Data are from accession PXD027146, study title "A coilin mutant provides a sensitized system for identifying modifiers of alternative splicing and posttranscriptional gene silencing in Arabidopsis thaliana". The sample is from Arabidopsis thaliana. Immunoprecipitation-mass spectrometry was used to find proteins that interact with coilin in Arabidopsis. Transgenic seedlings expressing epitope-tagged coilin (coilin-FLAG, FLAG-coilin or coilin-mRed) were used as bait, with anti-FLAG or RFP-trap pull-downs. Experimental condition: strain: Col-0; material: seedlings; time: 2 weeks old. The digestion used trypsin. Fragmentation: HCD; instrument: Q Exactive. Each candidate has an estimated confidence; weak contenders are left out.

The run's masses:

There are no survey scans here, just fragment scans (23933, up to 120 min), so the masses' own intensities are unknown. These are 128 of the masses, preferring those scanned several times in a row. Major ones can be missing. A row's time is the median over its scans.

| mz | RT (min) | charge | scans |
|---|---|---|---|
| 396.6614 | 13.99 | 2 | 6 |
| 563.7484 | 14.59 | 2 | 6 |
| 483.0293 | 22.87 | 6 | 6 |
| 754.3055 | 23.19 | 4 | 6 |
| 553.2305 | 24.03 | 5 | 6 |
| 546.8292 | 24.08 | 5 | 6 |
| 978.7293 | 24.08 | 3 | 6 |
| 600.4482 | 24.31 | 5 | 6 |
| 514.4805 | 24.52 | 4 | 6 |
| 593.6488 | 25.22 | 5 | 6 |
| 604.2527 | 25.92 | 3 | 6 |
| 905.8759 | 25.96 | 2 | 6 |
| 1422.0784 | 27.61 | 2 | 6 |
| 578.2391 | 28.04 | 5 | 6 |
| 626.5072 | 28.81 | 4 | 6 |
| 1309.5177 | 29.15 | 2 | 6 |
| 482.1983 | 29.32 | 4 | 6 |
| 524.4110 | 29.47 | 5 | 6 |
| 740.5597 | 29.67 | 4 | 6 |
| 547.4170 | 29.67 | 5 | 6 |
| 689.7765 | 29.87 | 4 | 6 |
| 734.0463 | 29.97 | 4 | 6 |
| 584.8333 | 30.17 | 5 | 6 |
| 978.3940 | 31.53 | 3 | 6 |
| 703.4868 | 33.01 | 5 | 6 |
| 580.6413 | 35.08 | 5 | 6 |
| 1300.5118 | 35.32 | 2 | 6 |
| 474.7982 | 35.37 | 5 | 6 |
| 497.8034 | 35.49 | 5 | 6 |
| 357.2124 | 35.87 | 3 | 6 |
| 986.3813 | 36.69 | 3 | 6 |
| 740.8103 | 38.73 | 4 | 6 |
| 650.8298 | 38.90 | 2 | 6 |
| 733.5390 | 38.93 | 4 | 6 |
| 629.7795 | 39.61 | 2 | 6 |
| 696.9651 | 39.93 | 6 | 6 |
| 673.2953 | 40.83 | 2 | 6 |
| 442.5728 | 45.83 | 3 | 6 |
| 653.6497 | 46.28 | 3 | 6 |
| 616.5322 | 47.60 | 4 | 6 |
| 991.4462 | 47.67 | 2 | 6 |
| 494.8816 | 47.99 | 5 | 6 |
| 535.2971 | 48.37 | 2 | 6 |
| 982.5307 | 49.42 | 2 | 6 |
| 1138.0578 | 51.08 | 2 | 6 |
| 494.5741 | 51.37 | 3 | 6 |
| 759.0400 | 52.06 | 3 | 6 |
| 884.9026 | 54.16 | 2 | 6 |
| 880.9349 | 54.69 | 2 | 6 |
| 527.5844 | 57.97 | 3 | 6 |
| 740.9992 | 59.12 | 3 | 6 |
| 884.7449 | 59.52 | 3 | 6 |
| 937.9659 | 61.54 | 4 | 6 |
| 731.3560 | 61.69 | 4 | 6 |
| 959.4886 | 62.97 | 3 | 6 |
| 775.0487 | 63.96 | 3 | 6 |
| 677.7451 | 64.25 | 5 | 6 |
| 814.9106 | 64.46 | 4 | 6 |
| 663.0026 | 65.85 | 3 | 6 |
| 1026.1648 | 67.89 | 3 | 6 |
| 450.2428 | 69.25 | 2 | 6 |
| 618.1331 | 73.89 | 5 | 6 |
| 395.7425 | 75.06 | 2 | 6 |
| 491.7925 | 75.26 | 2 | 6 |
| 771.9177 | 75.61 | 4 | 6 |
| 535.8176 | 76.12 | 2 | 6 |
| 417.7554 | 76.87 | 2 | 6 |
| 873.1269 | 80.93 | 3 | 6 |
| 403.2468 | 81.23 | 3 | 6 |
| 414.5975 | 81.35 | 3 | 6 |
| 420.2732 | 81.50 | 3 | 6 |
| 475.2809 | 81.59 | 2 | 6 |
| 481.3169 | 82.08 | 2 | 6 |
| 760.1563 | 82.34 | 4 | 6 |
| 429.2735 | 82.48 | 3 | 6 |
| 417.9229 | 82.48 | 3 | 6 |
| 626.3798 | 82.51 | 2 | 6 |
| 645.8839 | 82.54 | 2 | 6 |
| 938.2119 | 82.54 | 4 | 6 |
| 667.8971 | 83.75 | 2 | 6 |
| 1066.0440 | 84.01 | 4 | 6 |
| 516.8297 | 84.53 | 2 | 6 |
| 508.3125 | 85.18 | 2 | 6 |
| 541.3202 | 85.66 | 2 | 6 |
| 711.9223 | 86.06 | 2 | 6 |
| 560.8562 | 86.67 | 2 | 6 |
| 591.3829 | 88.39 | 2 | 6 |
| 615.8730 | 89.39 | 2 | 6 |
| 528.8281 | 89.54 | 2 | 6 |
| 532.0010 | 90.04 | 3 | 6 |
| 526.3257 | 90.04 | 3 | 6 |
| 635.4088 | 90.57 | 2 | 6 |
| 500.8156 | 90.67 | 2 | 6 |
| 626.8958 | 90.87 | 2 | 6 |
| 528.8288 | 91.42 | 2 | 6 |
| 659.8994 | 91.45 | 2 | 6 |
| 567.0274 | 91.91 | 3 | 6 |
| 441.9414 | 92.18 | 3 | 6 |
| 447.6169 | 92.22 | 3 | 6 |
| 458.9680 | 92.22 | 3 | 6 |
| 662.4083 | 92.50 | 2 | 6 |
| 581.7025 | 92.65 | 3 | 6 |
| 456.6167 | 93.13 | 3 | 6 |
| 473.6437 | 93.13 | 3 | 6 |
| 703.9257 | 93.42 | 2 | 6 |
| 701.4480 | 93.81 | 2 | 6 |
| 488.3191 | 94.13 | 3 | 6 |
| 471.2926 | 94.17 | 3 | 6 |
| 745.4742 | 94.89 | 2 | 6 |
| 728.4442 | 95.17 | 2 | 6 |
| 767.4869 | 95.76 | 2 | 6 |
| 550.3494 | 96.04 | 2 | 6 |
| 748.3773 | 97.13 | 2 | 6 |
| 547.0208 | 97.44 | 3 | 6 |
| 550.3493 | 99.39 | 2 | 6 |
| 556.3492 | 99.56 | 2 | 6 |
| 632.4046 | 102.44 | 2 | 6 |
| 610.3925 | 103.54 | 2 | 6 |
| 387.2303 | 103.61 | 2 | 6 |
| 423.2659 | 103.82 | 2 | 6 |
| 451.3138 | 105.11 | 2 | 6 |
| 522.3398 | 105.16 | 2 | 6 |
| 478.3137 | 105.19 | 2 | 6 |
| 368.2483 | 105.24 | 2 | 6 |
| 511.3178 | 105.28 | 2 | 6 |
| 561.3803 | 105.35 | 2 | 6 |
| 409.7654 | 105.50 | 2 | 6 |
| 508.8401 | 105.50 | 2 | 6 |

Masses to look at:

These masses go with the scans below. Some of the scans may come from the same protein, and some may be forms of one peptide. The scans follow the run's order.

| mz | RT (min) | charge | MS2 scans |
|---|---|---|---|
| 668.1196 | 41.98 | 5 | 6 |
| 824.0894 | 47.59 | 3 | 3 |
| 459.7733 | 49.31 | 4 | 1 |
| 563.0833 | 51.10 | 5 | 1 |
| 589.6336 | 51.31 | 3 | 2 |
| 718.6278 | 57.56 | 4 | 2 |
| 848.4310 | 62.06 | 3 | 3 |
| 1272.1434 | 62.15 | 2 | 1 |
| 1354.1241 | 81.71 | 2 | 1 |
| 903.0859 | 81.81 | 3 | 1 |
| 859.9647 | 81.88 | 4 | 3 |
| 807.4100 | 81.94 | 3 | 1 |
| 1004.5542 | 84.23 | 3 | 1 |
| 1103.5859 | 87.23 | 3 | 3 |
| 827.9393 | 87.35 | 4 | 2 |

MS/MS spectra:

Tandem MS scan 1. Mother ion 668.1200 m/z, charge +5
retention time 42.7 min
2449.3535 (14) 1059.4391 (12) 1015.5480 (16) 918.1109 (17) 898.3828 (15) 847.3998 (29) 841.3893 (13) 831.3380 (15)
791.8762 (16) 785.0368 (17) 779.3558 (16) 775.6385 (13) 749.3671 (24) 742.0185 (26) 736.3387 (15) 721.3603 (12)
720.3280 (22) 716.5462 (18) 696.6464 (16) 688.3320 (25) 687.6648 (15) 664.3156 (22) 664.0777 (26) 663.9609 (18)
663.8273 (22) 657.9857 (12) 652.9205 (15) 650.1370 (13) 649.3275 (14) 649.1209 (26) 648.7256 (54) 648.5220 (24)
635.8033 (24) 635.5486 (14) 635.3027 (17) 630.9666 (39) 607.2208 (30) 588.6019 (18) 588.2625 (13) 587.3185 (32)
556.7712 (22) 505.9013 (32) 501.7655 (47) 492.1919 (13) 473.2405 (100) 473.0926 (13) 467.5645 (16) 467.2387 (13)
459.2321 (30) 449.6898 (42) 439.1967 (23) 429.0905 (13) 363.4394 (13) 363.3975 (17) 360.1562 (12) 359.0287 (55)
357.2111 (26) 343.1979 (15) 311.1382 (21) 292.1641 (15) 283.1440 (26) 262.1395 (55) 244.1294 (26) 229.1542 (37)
Peak annotations: nothing assigned
First choice: none found

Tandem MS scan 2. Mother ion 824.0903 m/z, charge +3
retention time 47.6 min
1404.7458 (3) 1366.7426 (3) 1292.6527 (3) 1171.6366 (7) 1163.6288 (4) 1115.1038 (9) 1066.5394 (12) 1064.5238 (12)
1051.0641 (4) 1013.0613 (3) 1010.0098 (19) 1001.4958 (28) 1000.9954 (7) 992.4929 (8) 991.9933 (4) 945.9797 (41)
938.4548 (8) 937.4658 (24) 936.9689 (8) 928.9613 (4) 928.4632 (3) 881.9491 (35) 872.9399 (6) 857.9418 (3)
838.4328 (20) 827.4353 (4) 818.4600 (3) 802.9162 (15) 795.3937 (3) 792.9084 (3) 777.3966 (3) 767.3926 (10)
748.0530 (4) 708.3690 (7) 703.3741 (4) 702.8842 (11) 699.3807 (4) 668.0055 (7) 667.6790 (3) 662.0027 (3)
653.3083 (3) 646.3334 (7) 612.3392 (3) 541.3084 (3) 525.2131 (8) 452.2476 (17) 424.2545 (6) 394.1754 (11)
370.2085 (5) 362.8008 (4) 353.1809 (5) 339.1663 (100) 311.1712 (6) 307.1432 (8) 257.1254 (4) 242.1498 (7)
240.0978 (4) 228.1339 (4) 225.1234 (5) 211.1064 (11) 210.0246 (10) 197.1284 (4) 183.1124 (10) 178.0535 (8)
Peak annotations: nothing assigned
First choice: unassigned

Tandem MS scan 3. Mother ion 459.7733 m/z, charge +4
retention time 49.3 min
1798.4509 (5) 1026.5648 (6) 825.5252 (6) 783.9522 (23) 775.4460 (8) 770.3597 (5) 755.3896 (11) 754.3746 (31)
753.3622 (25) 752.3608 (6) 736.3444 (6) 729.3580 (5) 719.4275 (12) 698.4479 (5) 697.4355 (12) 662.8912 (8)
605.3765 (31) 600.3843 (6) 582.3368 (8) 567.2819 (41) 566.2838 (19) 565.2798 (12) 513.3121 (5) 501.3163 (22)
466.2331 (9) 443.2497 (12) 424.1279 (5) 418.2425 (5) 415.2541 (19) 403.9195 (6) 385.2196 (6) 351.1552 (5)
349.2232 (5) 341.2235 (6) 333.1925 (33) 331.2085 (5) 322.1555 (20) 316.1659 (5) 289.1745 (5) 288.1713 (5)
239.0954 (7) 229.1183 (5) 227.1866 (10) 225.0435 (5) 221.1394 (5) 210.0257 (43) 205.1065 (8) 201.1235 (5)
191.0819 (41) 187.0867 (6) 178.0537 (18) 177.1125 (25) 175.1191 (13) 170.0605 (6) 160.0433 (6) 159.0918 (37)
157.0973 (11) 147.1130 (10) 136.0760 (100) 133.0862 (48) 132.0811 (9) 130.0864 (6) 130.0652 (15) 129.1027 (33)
Peak annotations: 175.1191 y1 | 331.2085 y3 | 501.3163 y5 | 600.3843 y6 | 697.4355 y7 | 349.2232 y7++ | 825.5252 y8 | 605.3765 y11++ | 403.9195 y11+++ | 662.8912 y12++ | 719.4275 y13++ | 783.9522 y14++ | 775.4460 y14-NH3++
First choice: LGVELDLRDKPVGLGVR (prob. 0.99)

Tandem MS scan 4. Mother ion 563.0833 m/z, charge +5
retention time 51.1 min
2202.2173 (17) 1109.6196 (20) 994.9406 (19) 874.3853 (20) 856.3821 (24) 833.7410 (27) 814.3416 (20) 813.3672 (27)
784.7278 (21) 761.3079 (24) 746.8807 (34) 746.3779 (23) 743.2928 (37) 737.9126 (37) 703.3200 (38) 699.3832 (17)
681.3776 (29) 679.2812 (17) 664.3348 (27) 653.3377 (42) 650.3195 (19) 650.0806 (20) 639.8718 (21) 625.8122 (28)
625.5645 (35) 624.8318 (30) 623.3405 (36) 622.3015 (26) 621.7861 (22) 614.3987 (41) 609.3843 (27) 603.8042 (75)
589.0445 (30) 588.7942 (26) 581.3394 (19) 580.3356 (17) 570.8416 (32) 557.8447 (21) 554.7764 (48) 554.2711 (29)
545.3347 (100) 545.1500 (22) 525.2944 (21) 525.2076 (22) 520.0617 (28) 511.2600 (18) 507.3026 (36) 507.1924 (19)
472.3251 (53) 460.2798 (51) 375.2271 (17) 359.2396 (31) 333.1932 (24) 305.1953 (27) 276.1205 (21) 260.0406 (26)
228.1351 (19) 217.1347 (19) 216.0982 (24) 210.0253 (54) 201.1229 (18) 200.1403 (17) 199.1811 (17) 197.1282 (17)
Peak annotations: 359.2396 y3 | 472.3251 y4 | 609.3843 y5 | 305.1953 y5++ | 623.3405 y12++ | 784.7278 y22+++ | 833.7410 y23+++ | 520.0617 y24^5 | 216.0982 b3
First choice: TGGPFGTMRFDAEQAHGANSGIHIALR (prob. 0.90)

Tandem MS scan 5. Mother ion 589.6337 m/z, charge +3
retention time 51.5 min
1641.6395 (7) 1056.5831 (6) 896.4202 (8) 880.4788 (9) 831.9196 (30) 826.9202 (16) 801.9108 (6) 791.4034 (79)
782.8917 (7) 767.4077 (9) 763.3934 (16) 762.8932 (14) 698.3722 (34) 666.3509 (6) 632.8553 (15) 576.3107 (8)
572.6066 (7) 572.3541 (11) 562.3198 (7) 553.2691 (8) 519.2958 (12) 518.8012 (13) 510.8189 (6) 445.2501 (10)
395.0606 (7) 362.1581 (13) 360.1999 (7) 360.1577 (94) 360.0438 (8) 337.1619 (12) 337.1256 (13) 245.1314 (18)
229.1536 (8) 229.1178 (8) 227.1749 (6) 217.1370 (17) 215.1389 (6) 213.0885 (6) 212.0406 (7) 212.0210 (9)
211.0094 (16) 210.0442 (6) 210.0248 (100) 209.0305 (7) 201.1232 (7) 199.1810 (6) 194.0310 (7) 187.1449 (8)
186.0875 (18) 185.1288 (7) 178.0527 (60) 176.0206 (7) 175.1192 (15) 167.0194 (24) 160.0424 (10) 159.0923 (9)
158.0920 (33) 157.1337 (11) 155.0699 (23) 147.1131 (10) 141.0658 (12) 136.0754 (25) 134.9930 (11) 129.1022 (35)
Peak annotations: 175.1192 y1 | 553.2691 y4 | 666.3509 y5 | 767.4077 y6 | 880.4788 y7 | 518.8012 y8++ | 576.3107 y9++ | 632.8553 y10++ | 698.3722 y11++ | 762.8932 y12++ | 791.4034 y13++ | 826.9202 y14++ | 186.0875 b2 | 782.8917 y13-NH3++ | 158.0920 a2 | 360.1577 int. MLD | 136.0754 Y immonium | 763.3934 y12++ 13C
First choice: NAGEMLDRLTLTYNR (prob. 0.99)

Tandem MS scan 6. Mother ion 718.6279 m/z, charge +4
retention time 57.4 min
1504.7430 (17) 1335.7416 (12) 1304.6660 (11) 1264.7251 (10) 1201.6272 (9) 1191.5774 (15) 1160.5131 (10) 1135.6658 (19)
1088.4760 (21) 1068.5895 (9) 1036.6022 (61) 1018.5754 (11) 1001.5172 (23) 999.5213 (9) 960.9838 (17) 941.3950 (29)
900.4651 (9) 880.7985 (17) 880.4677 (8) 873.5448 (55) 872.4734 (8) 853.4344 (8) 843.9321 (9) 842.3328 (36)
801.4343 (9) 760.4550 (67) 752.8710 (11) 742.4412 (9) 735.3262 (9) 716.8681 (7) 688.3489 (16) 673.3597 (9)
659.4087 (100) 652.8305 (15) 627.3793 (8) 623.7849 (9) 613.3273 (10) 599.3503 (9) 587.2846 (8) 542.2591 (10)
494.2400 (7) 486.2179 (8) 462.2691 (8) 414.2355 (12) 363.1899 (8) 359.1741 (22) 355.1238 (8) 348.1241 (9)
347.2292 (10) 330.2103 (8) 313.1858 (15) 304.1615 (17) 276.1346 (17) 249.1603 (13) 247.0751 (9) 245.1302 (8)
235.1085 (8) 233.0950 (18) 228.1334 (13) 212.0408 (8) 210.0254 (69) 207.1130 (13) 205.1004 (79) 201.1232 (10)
Peak annotations: 347.2292 y3 | 659.4087 y6 | 330.2103 y6++ | 760.4550 y7 | 873.5448 y8 | 1036.6022 y9 | 1135.6658 y10 | 1264.7251 y11 | 1335.7416 y12 | 1068.5895 y19++ | 880.4677 y24+++ | 233.0950 b2 | 348.1241 b3 | 742.4412 y7-H2O | 1018.5754 y9-H2O | 1304.6660 b24-H2O++ | 205.1004 a2 | 201.1232 int. SL | 247.0751 int. MD | 313.1858 int. PSK | 414.2355 int. TPSK | 880.7985 y24+++ 13C
First choice: TMDSTSLTSEKLELAEVYLTPSKTVK (prob. 0.90)

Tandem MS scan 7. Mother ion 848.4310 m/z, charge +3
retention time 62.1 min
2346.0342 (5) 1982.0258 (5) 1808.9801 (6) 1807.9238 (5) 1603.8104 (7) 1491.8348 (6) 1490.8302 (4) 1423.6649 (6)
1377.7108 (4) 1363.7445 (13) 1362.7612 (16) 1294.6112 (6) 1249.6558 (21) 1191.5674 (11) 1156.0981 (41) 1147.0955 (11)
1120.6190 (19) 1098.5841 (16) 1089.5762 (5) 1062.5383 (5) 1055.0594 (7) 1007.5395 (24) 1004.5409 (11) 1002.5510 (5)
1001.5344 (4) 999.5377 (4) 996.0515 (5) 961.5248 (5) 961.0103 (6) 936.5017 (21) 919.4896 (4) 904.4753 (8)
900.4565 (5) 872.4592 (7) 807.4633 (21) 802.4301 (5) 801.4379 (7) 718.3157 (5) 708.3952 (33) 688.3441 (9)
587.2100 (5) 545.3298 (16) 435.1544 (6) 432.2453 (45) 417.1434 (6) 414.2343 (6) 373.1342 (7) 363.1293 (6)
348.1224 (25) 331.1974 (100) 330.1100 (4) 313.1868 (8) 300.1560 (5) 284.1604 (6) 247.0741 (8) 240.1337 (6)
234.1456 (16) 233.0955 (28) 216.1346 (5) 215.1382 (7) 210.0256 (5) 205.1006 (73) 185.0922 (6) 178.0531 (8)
Against scan 6, the neutral mass is about 328.21 Da lighter. Shared peaks include scan 6's b2 and b3. Shifted by that mass: scan 6's y6 to 331.1974 (y3 here), y7 to 432.2453 (y4 here), y8 to 545.3298 (y5 here), y9 to 708.3952 (y6 here), y10 to 807.4633 (y7 here).
Peak annotations: 234.1456 y2 | 331.1974 y3 | 432.2453 y4 | 545.3298 y5 | 708.3952 y6 | 807.4633 y7 | 936.5017 y8 | 1007.5395 y9 | 1120.6190 y10 | 1249.6558 y11 | 1362.7612 y12 | 1490.8302 y13 | 904.4753 y16++ | 1004.5409 y18++ | 1055.0594 y19++ | 1098.5841 y20++ | 1156.0981 y21++ | 233.0955 b2 | 348.1224 b3 | 435.1544 b4 | 1294.6112 b12 | 1423.6649 b13 | 216.1346 y2-H2O | 313.1868 y3-H2O | 414.2343 y4-H2O | 919.4896 y8-NH3 | 801.4379 y14-H2O++ | 996.0515 y18-NH3++ | 1089.5762 y20-H2O++ | 1147.0955 y21-H2O++ | 330.1100 b3-H2O | 417.1434 b4-H2O | 718.3157 b7-H2O | 205.1006 a2 | 185.0922 int. PS | 215.1382 int. LT | 247.0741 int. MD | 300.1560 int. AEV | 1491.8348 y13 13C
First choice: TMDSTSLTSEKLELAEVYLTPSK (prob. 0.99)

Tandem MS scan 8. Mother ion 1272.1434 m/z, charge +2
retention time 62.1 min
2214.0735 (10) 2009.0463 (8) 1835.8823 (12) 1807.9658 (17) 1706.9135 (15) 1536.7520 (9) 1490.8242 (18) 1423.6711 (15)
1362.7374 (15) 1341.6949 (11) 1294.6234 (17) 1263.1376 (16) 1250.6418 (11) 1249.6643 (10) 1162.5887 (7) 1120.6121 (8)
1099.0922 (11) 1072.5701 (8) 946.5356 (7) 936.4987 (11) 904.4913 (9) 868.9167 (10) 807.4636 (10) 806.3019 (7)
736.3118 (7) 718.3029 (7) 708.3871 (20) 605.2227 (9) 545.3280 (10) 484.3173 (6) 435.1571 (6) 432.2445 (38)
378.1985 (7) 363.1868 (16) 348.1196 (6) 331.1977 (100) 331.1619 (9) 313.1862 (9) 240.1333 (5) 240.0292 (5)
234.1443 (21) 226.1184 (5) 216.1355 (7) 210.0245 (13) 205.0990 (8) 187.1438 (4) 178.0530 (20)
The same neutral mass as scan 7, at another charge and at about the same time. Shared peaks include scan 7's y6, y7, y8, y10, y11, y12, y13 and y16++.
Peak annotations: 234.1443 y2 | 331.1977 y3 | 432.2445 y4 | 545.3280 y5 | 708.3871 y6 | 807.4636 y7 | 936.4987 y8 | 1120.6121 y10 | 1249.6643 y11 | 1362.7374 y12 | 1490.8242 y13 | 1706.9135 y15 | 1807.9658 y16 | 904.4913 y16++ | 348.1196 b3 | 435.1571 b4 | 736.3118 b7 | 1294.6234 b12 | 1423.6711 b13 | 1536.7520 b14 | 868.9167 b16++ | 1835.8823 b17 | 216.1355 y2-H2O | 313.1862 y3-H2O | 605.2227 b6-H2O | 718.3029 b7-H2O | 205.0990 a2 | 1263.1376 parent-H2O++ | 378.1985 int. YLT
First choice: TMDSTSLTSEKLELAEVYLTPSK (prob. 0.99)

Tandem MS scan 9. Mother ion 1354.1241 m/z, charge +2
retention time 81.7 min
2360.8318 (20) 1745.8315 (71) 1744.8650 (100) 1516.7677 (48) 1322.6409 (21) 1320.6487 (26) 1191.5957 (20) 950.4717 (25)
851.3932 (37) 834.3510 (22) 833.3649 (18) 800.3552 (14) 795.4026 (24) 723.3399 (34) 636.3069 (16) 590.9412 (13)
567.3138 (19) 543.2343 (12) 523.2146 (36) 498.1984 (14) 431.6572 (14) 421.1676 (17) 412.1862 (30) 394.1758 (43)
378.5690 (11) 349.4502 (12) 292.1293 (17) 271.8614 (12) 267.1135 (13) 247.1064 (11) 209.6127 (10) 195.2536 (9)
Peak annotations: 523.2146 y4 | 636.3069 y5 | 723.3399 y6 | 851.3932 y7 | 950.4717 y8 | 1191.5957 y10 | 1320.6487 y11 | 1516.7677 y13 | 1744.8650 y15 | 412.1862 b3 | 543.2343 b4 | 834.3510 b6 | 247.1064 b2-H2O | 394.1758 b3-H2O | 292.1293 int. YQ | 567.3138 int. PVEQL
First choice: YTFMYQEPMPVEQLVQSLC[+57.0215]DTK (prob. 0.99)

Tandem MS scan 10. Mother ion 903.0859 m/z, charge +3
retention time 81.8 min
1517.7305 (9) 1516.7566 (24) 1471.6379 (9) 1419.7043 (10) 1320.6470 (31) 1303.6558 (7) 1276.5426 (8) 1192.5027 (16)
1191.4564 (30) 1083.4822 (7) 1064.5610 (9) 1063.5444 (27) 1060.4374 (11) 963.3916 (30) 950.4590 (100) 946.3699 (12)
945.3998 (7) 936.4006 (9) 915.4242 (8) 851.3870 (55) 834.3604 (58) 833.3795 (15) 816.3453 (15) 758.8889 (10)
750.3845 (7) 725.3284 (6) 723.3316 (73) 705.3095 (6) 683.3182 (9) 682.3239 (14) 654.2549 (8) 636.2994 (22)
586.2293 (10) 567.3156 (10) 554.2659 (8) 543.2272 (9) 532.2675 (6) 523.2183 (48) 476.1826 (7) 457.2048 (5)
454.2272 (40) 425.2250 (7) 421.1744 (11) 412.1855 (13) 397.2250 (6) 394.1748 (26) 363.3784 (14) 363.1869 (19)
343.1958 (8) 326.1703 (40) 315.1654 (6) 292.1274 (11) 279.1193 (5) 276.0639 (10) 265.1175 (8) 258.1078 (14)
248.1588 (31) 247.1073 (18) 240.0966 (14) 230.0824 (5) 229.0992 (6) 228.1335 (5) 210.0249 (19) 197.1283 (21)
The same neutral mass as scan 9, in a different charge state and at about the same time. Recurring here: scan 9's b6, y4, y5, y6, y7, y8, y11 and y13.
Peak annotations: 248.1588 y2 | 363.1869 y3 | 523.2183 y4 | 636.2994 y5 | 723.3316 y6 | 851.3870 y7 | 950.4590 y8 | 1063.5444 y9 | 532.2675 y9++ | 1320.6470 y11 | 1419.7043 y12 | 1516.7566 y13 | 758.8889 y13++ | 265.1175 b2 | 412.1855 b3 | 543.2272 b4 | 834.3604 b6 | 963.3916 b7 | 1060.4374 b8 | 705.3095 y6-H2O | 833.3795 y7-H2O | 750.3845 y13-NH3++ | 247.1073 b2-H2O | 394.1748 b3-H2O | 816.3453 b6-H2O | 946.3699 b7-NH3 | 197.1283 int. PV | 228.1335 int. VQ | 229.0992 int. PM | 240.0966 int. QE-H2O | 258.1078 int. QE | 276.0639 int. C[+57.0215]D | 292.1274 int. YQ | 315.1654 int. VQS | 326.1703 int. PVE | 454.2272 int. PVEQ | 476.1826 int. SLC[+57.0215]D | 554.2659 int. PMPVE | 567.3156 int. PVEQL | 682.3239 int. PMPVEQ
First choice: YTFMYQEPMPVEQLVQSLC[+57.0215]DTK (prob. 0.99)

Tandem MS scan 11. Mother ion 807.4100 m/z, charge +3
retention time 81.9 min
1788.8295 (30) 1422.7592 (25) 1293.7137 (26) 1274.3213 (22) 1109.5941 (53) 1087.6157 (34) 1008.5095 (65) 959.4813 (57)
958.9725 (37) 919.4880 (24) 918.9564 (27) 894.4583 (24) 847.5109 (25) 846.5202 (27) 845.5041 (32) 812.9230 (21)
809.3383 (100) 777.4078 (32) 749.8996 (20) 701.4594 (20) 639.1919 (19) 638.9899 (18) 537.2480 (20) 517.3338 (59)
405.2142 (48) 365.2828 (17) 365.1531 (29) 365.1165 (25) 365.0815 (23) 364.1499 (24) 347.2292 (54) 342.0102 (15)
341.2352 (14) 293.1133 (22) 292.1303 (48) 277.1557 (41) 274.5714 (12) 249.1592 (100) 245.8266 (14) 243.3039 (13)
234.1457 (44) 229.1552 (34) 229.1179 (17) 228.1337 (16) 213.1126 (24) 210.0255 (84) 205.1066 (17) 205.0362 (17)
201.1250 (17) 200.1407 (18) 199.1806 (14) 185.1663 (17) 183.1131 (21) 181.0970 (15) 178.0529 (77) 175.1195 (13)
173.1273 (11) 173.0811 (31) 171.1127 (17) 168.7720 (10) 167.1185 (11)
Peak annotations: 234.1457 y2 | 347.2292 y3 | 517.3338 y5 | 701.4594 y7 | 845.5041 y9 | 1087.6157 y12 | 1422.7592 y15 | 777.4078 y16++ | 812.9230 y17++ | 894.4583 y18++ | 958.9725 y19++ | 1008.5095 y20++ | 277.1557 b2 | 405.2142 b3 | 249.1592 a2 | 364.1499 int. EYA | 959.4813 y19++ 13C
First choice: LYQVEYAMEAIGNAGSAIGILSK with a sodium ion in place of a proton (+21.982 Da); the site is not settled (prob. 0.90)

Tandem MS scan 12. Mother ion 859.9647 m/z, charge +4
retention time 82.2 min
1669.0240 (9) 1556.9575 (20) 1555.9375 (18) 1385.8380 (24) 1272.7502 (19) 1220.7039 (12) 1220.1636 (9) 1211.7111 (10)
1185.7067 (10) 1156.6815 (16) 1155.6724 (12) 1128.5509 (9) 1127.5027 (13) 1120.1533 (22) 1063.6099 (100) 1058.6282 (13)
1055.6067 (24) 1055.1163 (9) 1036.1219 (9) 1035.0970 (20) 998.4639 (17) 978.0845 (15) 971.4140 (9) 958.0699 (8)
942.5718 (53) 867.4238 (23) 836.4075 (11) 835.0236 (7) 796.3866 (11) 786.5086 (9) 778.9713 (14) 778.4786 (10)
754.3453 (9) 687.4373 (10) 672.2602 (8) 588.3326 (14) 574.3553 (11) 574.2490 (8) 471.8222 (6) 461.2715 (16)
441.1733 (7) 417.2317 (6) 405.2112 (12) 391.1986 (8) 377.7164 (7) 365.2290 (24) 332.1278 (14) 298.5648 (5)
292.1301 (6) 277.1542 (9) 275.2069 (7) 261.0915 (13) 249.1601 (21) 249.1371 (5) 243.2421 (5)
Peak annotations: 275.2069 y2 | 461.2715 y4 | 574.3553 y5 | 687.4373 y6 | 786.5086 y7 | 1185.7067 y11 | 1272.7502 y12 | 1385.8380 y13 | 1555.9375 y15 | 778.4786 y15++ | 1669.0240 y16 | 835.0236 y16++ | 978.0845 y20++ | 1035.0970 y21++ | 1063.6099 y22++ | 1120.1533 y23++ | 1155.6724 y24++ | 277.1542 b2 | 405.2112 b3 | 796.3866 b6 | 867.4238 b7 | 998.4639 b8 | 1127.5027 b9 | 249.1601 a2 | 261.0915 int. ME | 292.1301 int. YQ | 332.1278 int. AME | 391.1986 int. YQV
First choice: LYQVEYAMEAIGNAGSAIGILSKDGVVLIGEKK (prob. 0.99)

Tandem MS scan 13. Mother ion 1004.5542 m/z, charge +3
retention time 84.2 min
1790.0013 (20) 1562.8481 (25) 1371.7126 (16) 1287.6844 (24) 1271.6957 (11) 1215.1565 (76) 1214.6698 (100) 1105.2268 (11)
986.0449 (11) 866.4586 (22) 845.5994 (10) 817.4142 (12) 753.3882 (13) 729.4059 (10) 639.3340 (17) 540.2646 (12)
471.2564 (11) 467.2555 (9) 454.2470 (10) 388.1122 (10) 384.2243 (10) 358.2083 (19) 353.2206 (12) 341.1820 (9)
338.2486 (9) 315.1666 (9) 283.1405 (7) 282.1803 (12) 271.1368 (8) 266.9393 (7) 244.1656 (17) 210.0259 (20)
Peak annotations: 244.1656 y2 | 358.2083 y3 | 1287.6844 y11 | 1562.8481 y13 | 1790.0013 y15 | 1214.6698 y21++ | 1371.7126 y24++ | 384.2243 b4 | 471.2564 b5 | 341.1820 y3-NH3 | 729.4059 y6-NH3 | 282.1803 int. IPA | 315.1666 int. NSI | 540.2646 int. PAIEE | 639.3340 int. PAIEEV
First choice: IGVNSIPAIEEVNIFKDDVVIQFINPK (prob. 0.90)

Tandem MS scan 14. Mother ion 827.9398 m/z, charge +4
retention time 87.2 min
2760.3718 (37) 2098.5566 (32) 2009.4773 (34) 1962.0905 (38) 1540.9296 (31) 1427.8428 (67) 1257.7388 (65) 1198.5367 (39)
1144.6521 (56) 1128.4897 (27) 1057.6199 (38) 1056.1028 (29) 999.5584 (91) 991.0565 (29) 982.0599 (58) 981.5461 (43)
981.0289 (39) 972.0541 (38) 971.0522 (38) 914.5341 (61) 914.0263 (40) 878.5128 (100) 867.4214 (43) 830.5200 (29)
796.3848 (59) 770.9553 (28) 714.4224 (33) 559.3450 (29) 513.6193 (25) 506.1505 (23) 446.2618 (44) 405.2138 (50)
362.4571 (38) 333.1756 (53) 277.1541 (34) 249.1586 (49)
Against scan 12, the neutral mass is about 128.10 Da lighter. Shared peaks include that scan's b2, b3, b6 and b7. Moved by the same mass: that scan's y4 to 333.1756 (y3 here), y5 to 446.2618 (y4 here), y6 to 559.3450 (y5 here), y11 to 1057.6199 (y10 here), y12 to 1144.6521 (y11 here).
Peak annotations: 333.1756 y3 | 446.2618 y4 | 559.3450 y5 | 1057.6199 y10 | 1144.6521 y11 | 1257.7388 y12 | 1427.8428 y14 | 714.4224 y14++ | 1540.9296 y15 | 878.5128 y18++ | 914.0263 y19++ | 971.0522 y20++ | 999.5584 y21++ | 1056.1028 y22++ | 277.1541 b2 | 405.2138 b3 | 796.3848 b6 | 867.4214 b7 | 1198.5367 b10 | 991.0565 y21-NH3++ | 249.1586 a2 | 914.5341 y19++ 13C
First choice: LYQVEYAMEAIGNAGSAIGILSKDGVVLIGEK (prob. 0.99)

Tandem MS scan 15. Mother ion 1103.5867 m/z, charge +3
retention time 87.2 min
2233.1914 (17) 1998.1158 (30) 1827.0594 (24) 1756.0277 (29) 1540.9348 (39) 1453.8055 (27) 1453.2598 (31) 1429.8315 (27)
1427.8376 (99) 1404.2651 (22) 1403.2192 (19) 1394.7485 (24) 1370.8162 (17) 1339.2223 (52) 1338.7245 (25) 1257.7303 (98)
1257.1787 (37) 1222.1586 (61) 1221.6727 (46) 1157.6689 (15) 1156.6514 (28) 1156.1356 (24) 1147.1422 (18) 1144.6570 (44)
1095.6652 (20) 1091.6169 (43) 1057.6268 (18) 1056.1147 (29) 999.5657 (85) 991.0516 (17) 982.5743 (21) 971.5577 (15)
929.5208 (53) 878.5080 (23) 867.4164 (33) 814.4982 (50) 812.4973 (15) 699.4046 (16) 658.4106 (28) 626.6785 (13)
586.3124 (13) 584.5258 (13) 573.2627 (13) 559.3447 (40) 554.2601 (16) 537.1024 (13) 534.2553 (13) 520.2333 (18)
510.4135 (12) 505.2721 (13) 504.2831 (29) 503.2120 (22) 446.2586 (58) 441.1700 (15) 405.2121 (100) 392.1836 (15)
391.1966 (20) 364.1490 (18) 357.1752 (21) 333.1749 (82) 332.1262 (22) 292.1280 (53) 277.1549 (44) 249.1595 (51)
The same neutral mass as scan 14, in a different charge state and at about the same time. The peaks in common include scan 14's y10, y11, y12, y14, y15, y18++, y21++ and y22++.
Peak annotations: 333.1749 y3 | 446.2586 y4 | 559.3447 y5 | 658.4106 y6 | 814.4982 y8 | 929.5208 y9 | 1057.6268 y10 | 1144.6570 y11 | 1257.7303 y12 | 1370.8162 y13 | 1427.8376 y14 | 1540.9348 y15 | 1756.0277 y18 | 878.5080 y18++ | 1827.0594 y19 | 1998.1158 y21 | 999.5657 y21++ | 1056.1147 y22++ | 1091.6169 y23++ | 1156.1356 y24++ | 1221.6727 y25++ | 1257.1787 y26++ | 1338.7245 y27++ | 1403.2192 y28++ | 277.1549 b2 | 405.2121 b3 | 504.2831 b4 | 867.4164 b7 | 991.0516 y21-NH3++ | 1147.1422 y24-H2O++ | 1394.7485 y28-NH3++ | 249.1595 a2 | 292.1280 int. YQ | 332.1262 int. AME | 357.1752 int. QVE | 364.1490 int. EYA | 391.1966 int. YQV | 1339.2223 y27++ 13C
First choice: LYQVEYAMEAIGNAGSAIGILSKDGVVLIGEK (prob. 0.99)

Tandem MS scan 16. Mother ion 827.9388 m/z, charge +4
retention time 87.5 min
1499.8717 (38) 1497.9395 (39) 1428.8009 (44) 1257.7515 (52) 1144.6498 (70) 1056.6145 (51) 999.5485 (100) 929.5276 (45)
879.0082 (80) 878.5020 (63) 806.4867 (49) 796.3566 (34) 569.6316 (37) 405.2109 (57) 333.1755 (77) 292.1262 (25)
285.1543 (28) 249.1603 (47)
The same precursor as scan 14 and at about the same time. The peaks in common include scan 14's b3, y3, y11, y12, y18++ and y21++.
Peak annotations: 333.1755 y3 | 929.5276 y9 | 1144.6498 y11 | 1257.7515 y12 | 806.4867 y16++ | 878.5020 y18++ | 999.5485 y21++ | 405.2109 b3 | 249.1603 a2 | 285.1543 int. IGN | 292.1262 int. YQ | 879.0082 y18++ 13C
First choice: LYQVEYAMEAIGNAGSAIGILSKDGVVLIGEK (prob. 0.90)

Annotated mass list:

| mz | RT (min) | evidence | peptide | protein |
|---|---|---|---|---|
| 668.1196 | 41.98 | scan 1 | unknown | - |
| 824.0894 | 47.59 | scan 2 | unknown | - |
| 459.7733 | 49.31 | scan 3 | LGVELDLRDKPVGLGVR | PRXIIE |
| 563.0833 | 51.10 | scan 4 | TGGPFGTMRFDAEQAHGANSGIHIALR | APX1 |
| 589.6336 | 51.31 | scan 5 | NAGEMLDRLTLTYNR | ATPC |
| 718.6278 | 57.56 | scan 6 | TMDSTSLTSEKLELAEVYLTPSKTVK | PAC1 |
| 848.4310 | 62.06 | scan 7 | TMDSTSLTSEKLELAEVYLTPSK | PAC1 |
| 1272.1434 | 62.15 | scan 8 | TMDSTSLTSEKLELAEVYLTPSK | PAC1 |
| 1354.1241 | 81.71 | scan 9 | YTFMYQEPMPVEQLVQSLC[+57.0215]DTK | PAC1 |
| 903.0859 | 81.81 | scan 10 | YTFMYQEPMPVEQLVQSLC[+57.0215]DTK | PAC1 |
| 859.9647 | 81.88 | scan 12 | LYQVEYAMEAIGNAGSAIGILSKDGVVLIGEKK | PAC1 |
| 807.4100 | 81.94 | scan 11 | LYQVEYAMEAIGNAGSAIGILSK and a sodium ion in place of a proton (+21.982 Da), position not fixed by the fragments | PAC1 |
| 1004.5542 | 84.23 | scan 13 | IGVNSIPAIEEVNIFKDDVVIQFINPK | BTF3 |
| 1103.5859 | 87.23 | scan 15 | LYQVEYAMEAIGNAGSAIGILSKDGVVLIGEK | PAC1 |
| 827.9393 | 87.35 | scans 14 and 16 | LYQVEYAMEAIGNAGSAIGILSKDGVVLIGEK | PAC1 |

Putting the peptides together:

- Scans 6, 7, 8, 9, 10, 11, 12, 14, 15 and 16: 6 peptides of Proteasome subunit alpha type-4-A (PAC1, O81148). These scans cover residues 18-50, 97-118 and 199-224 of its 250 residues.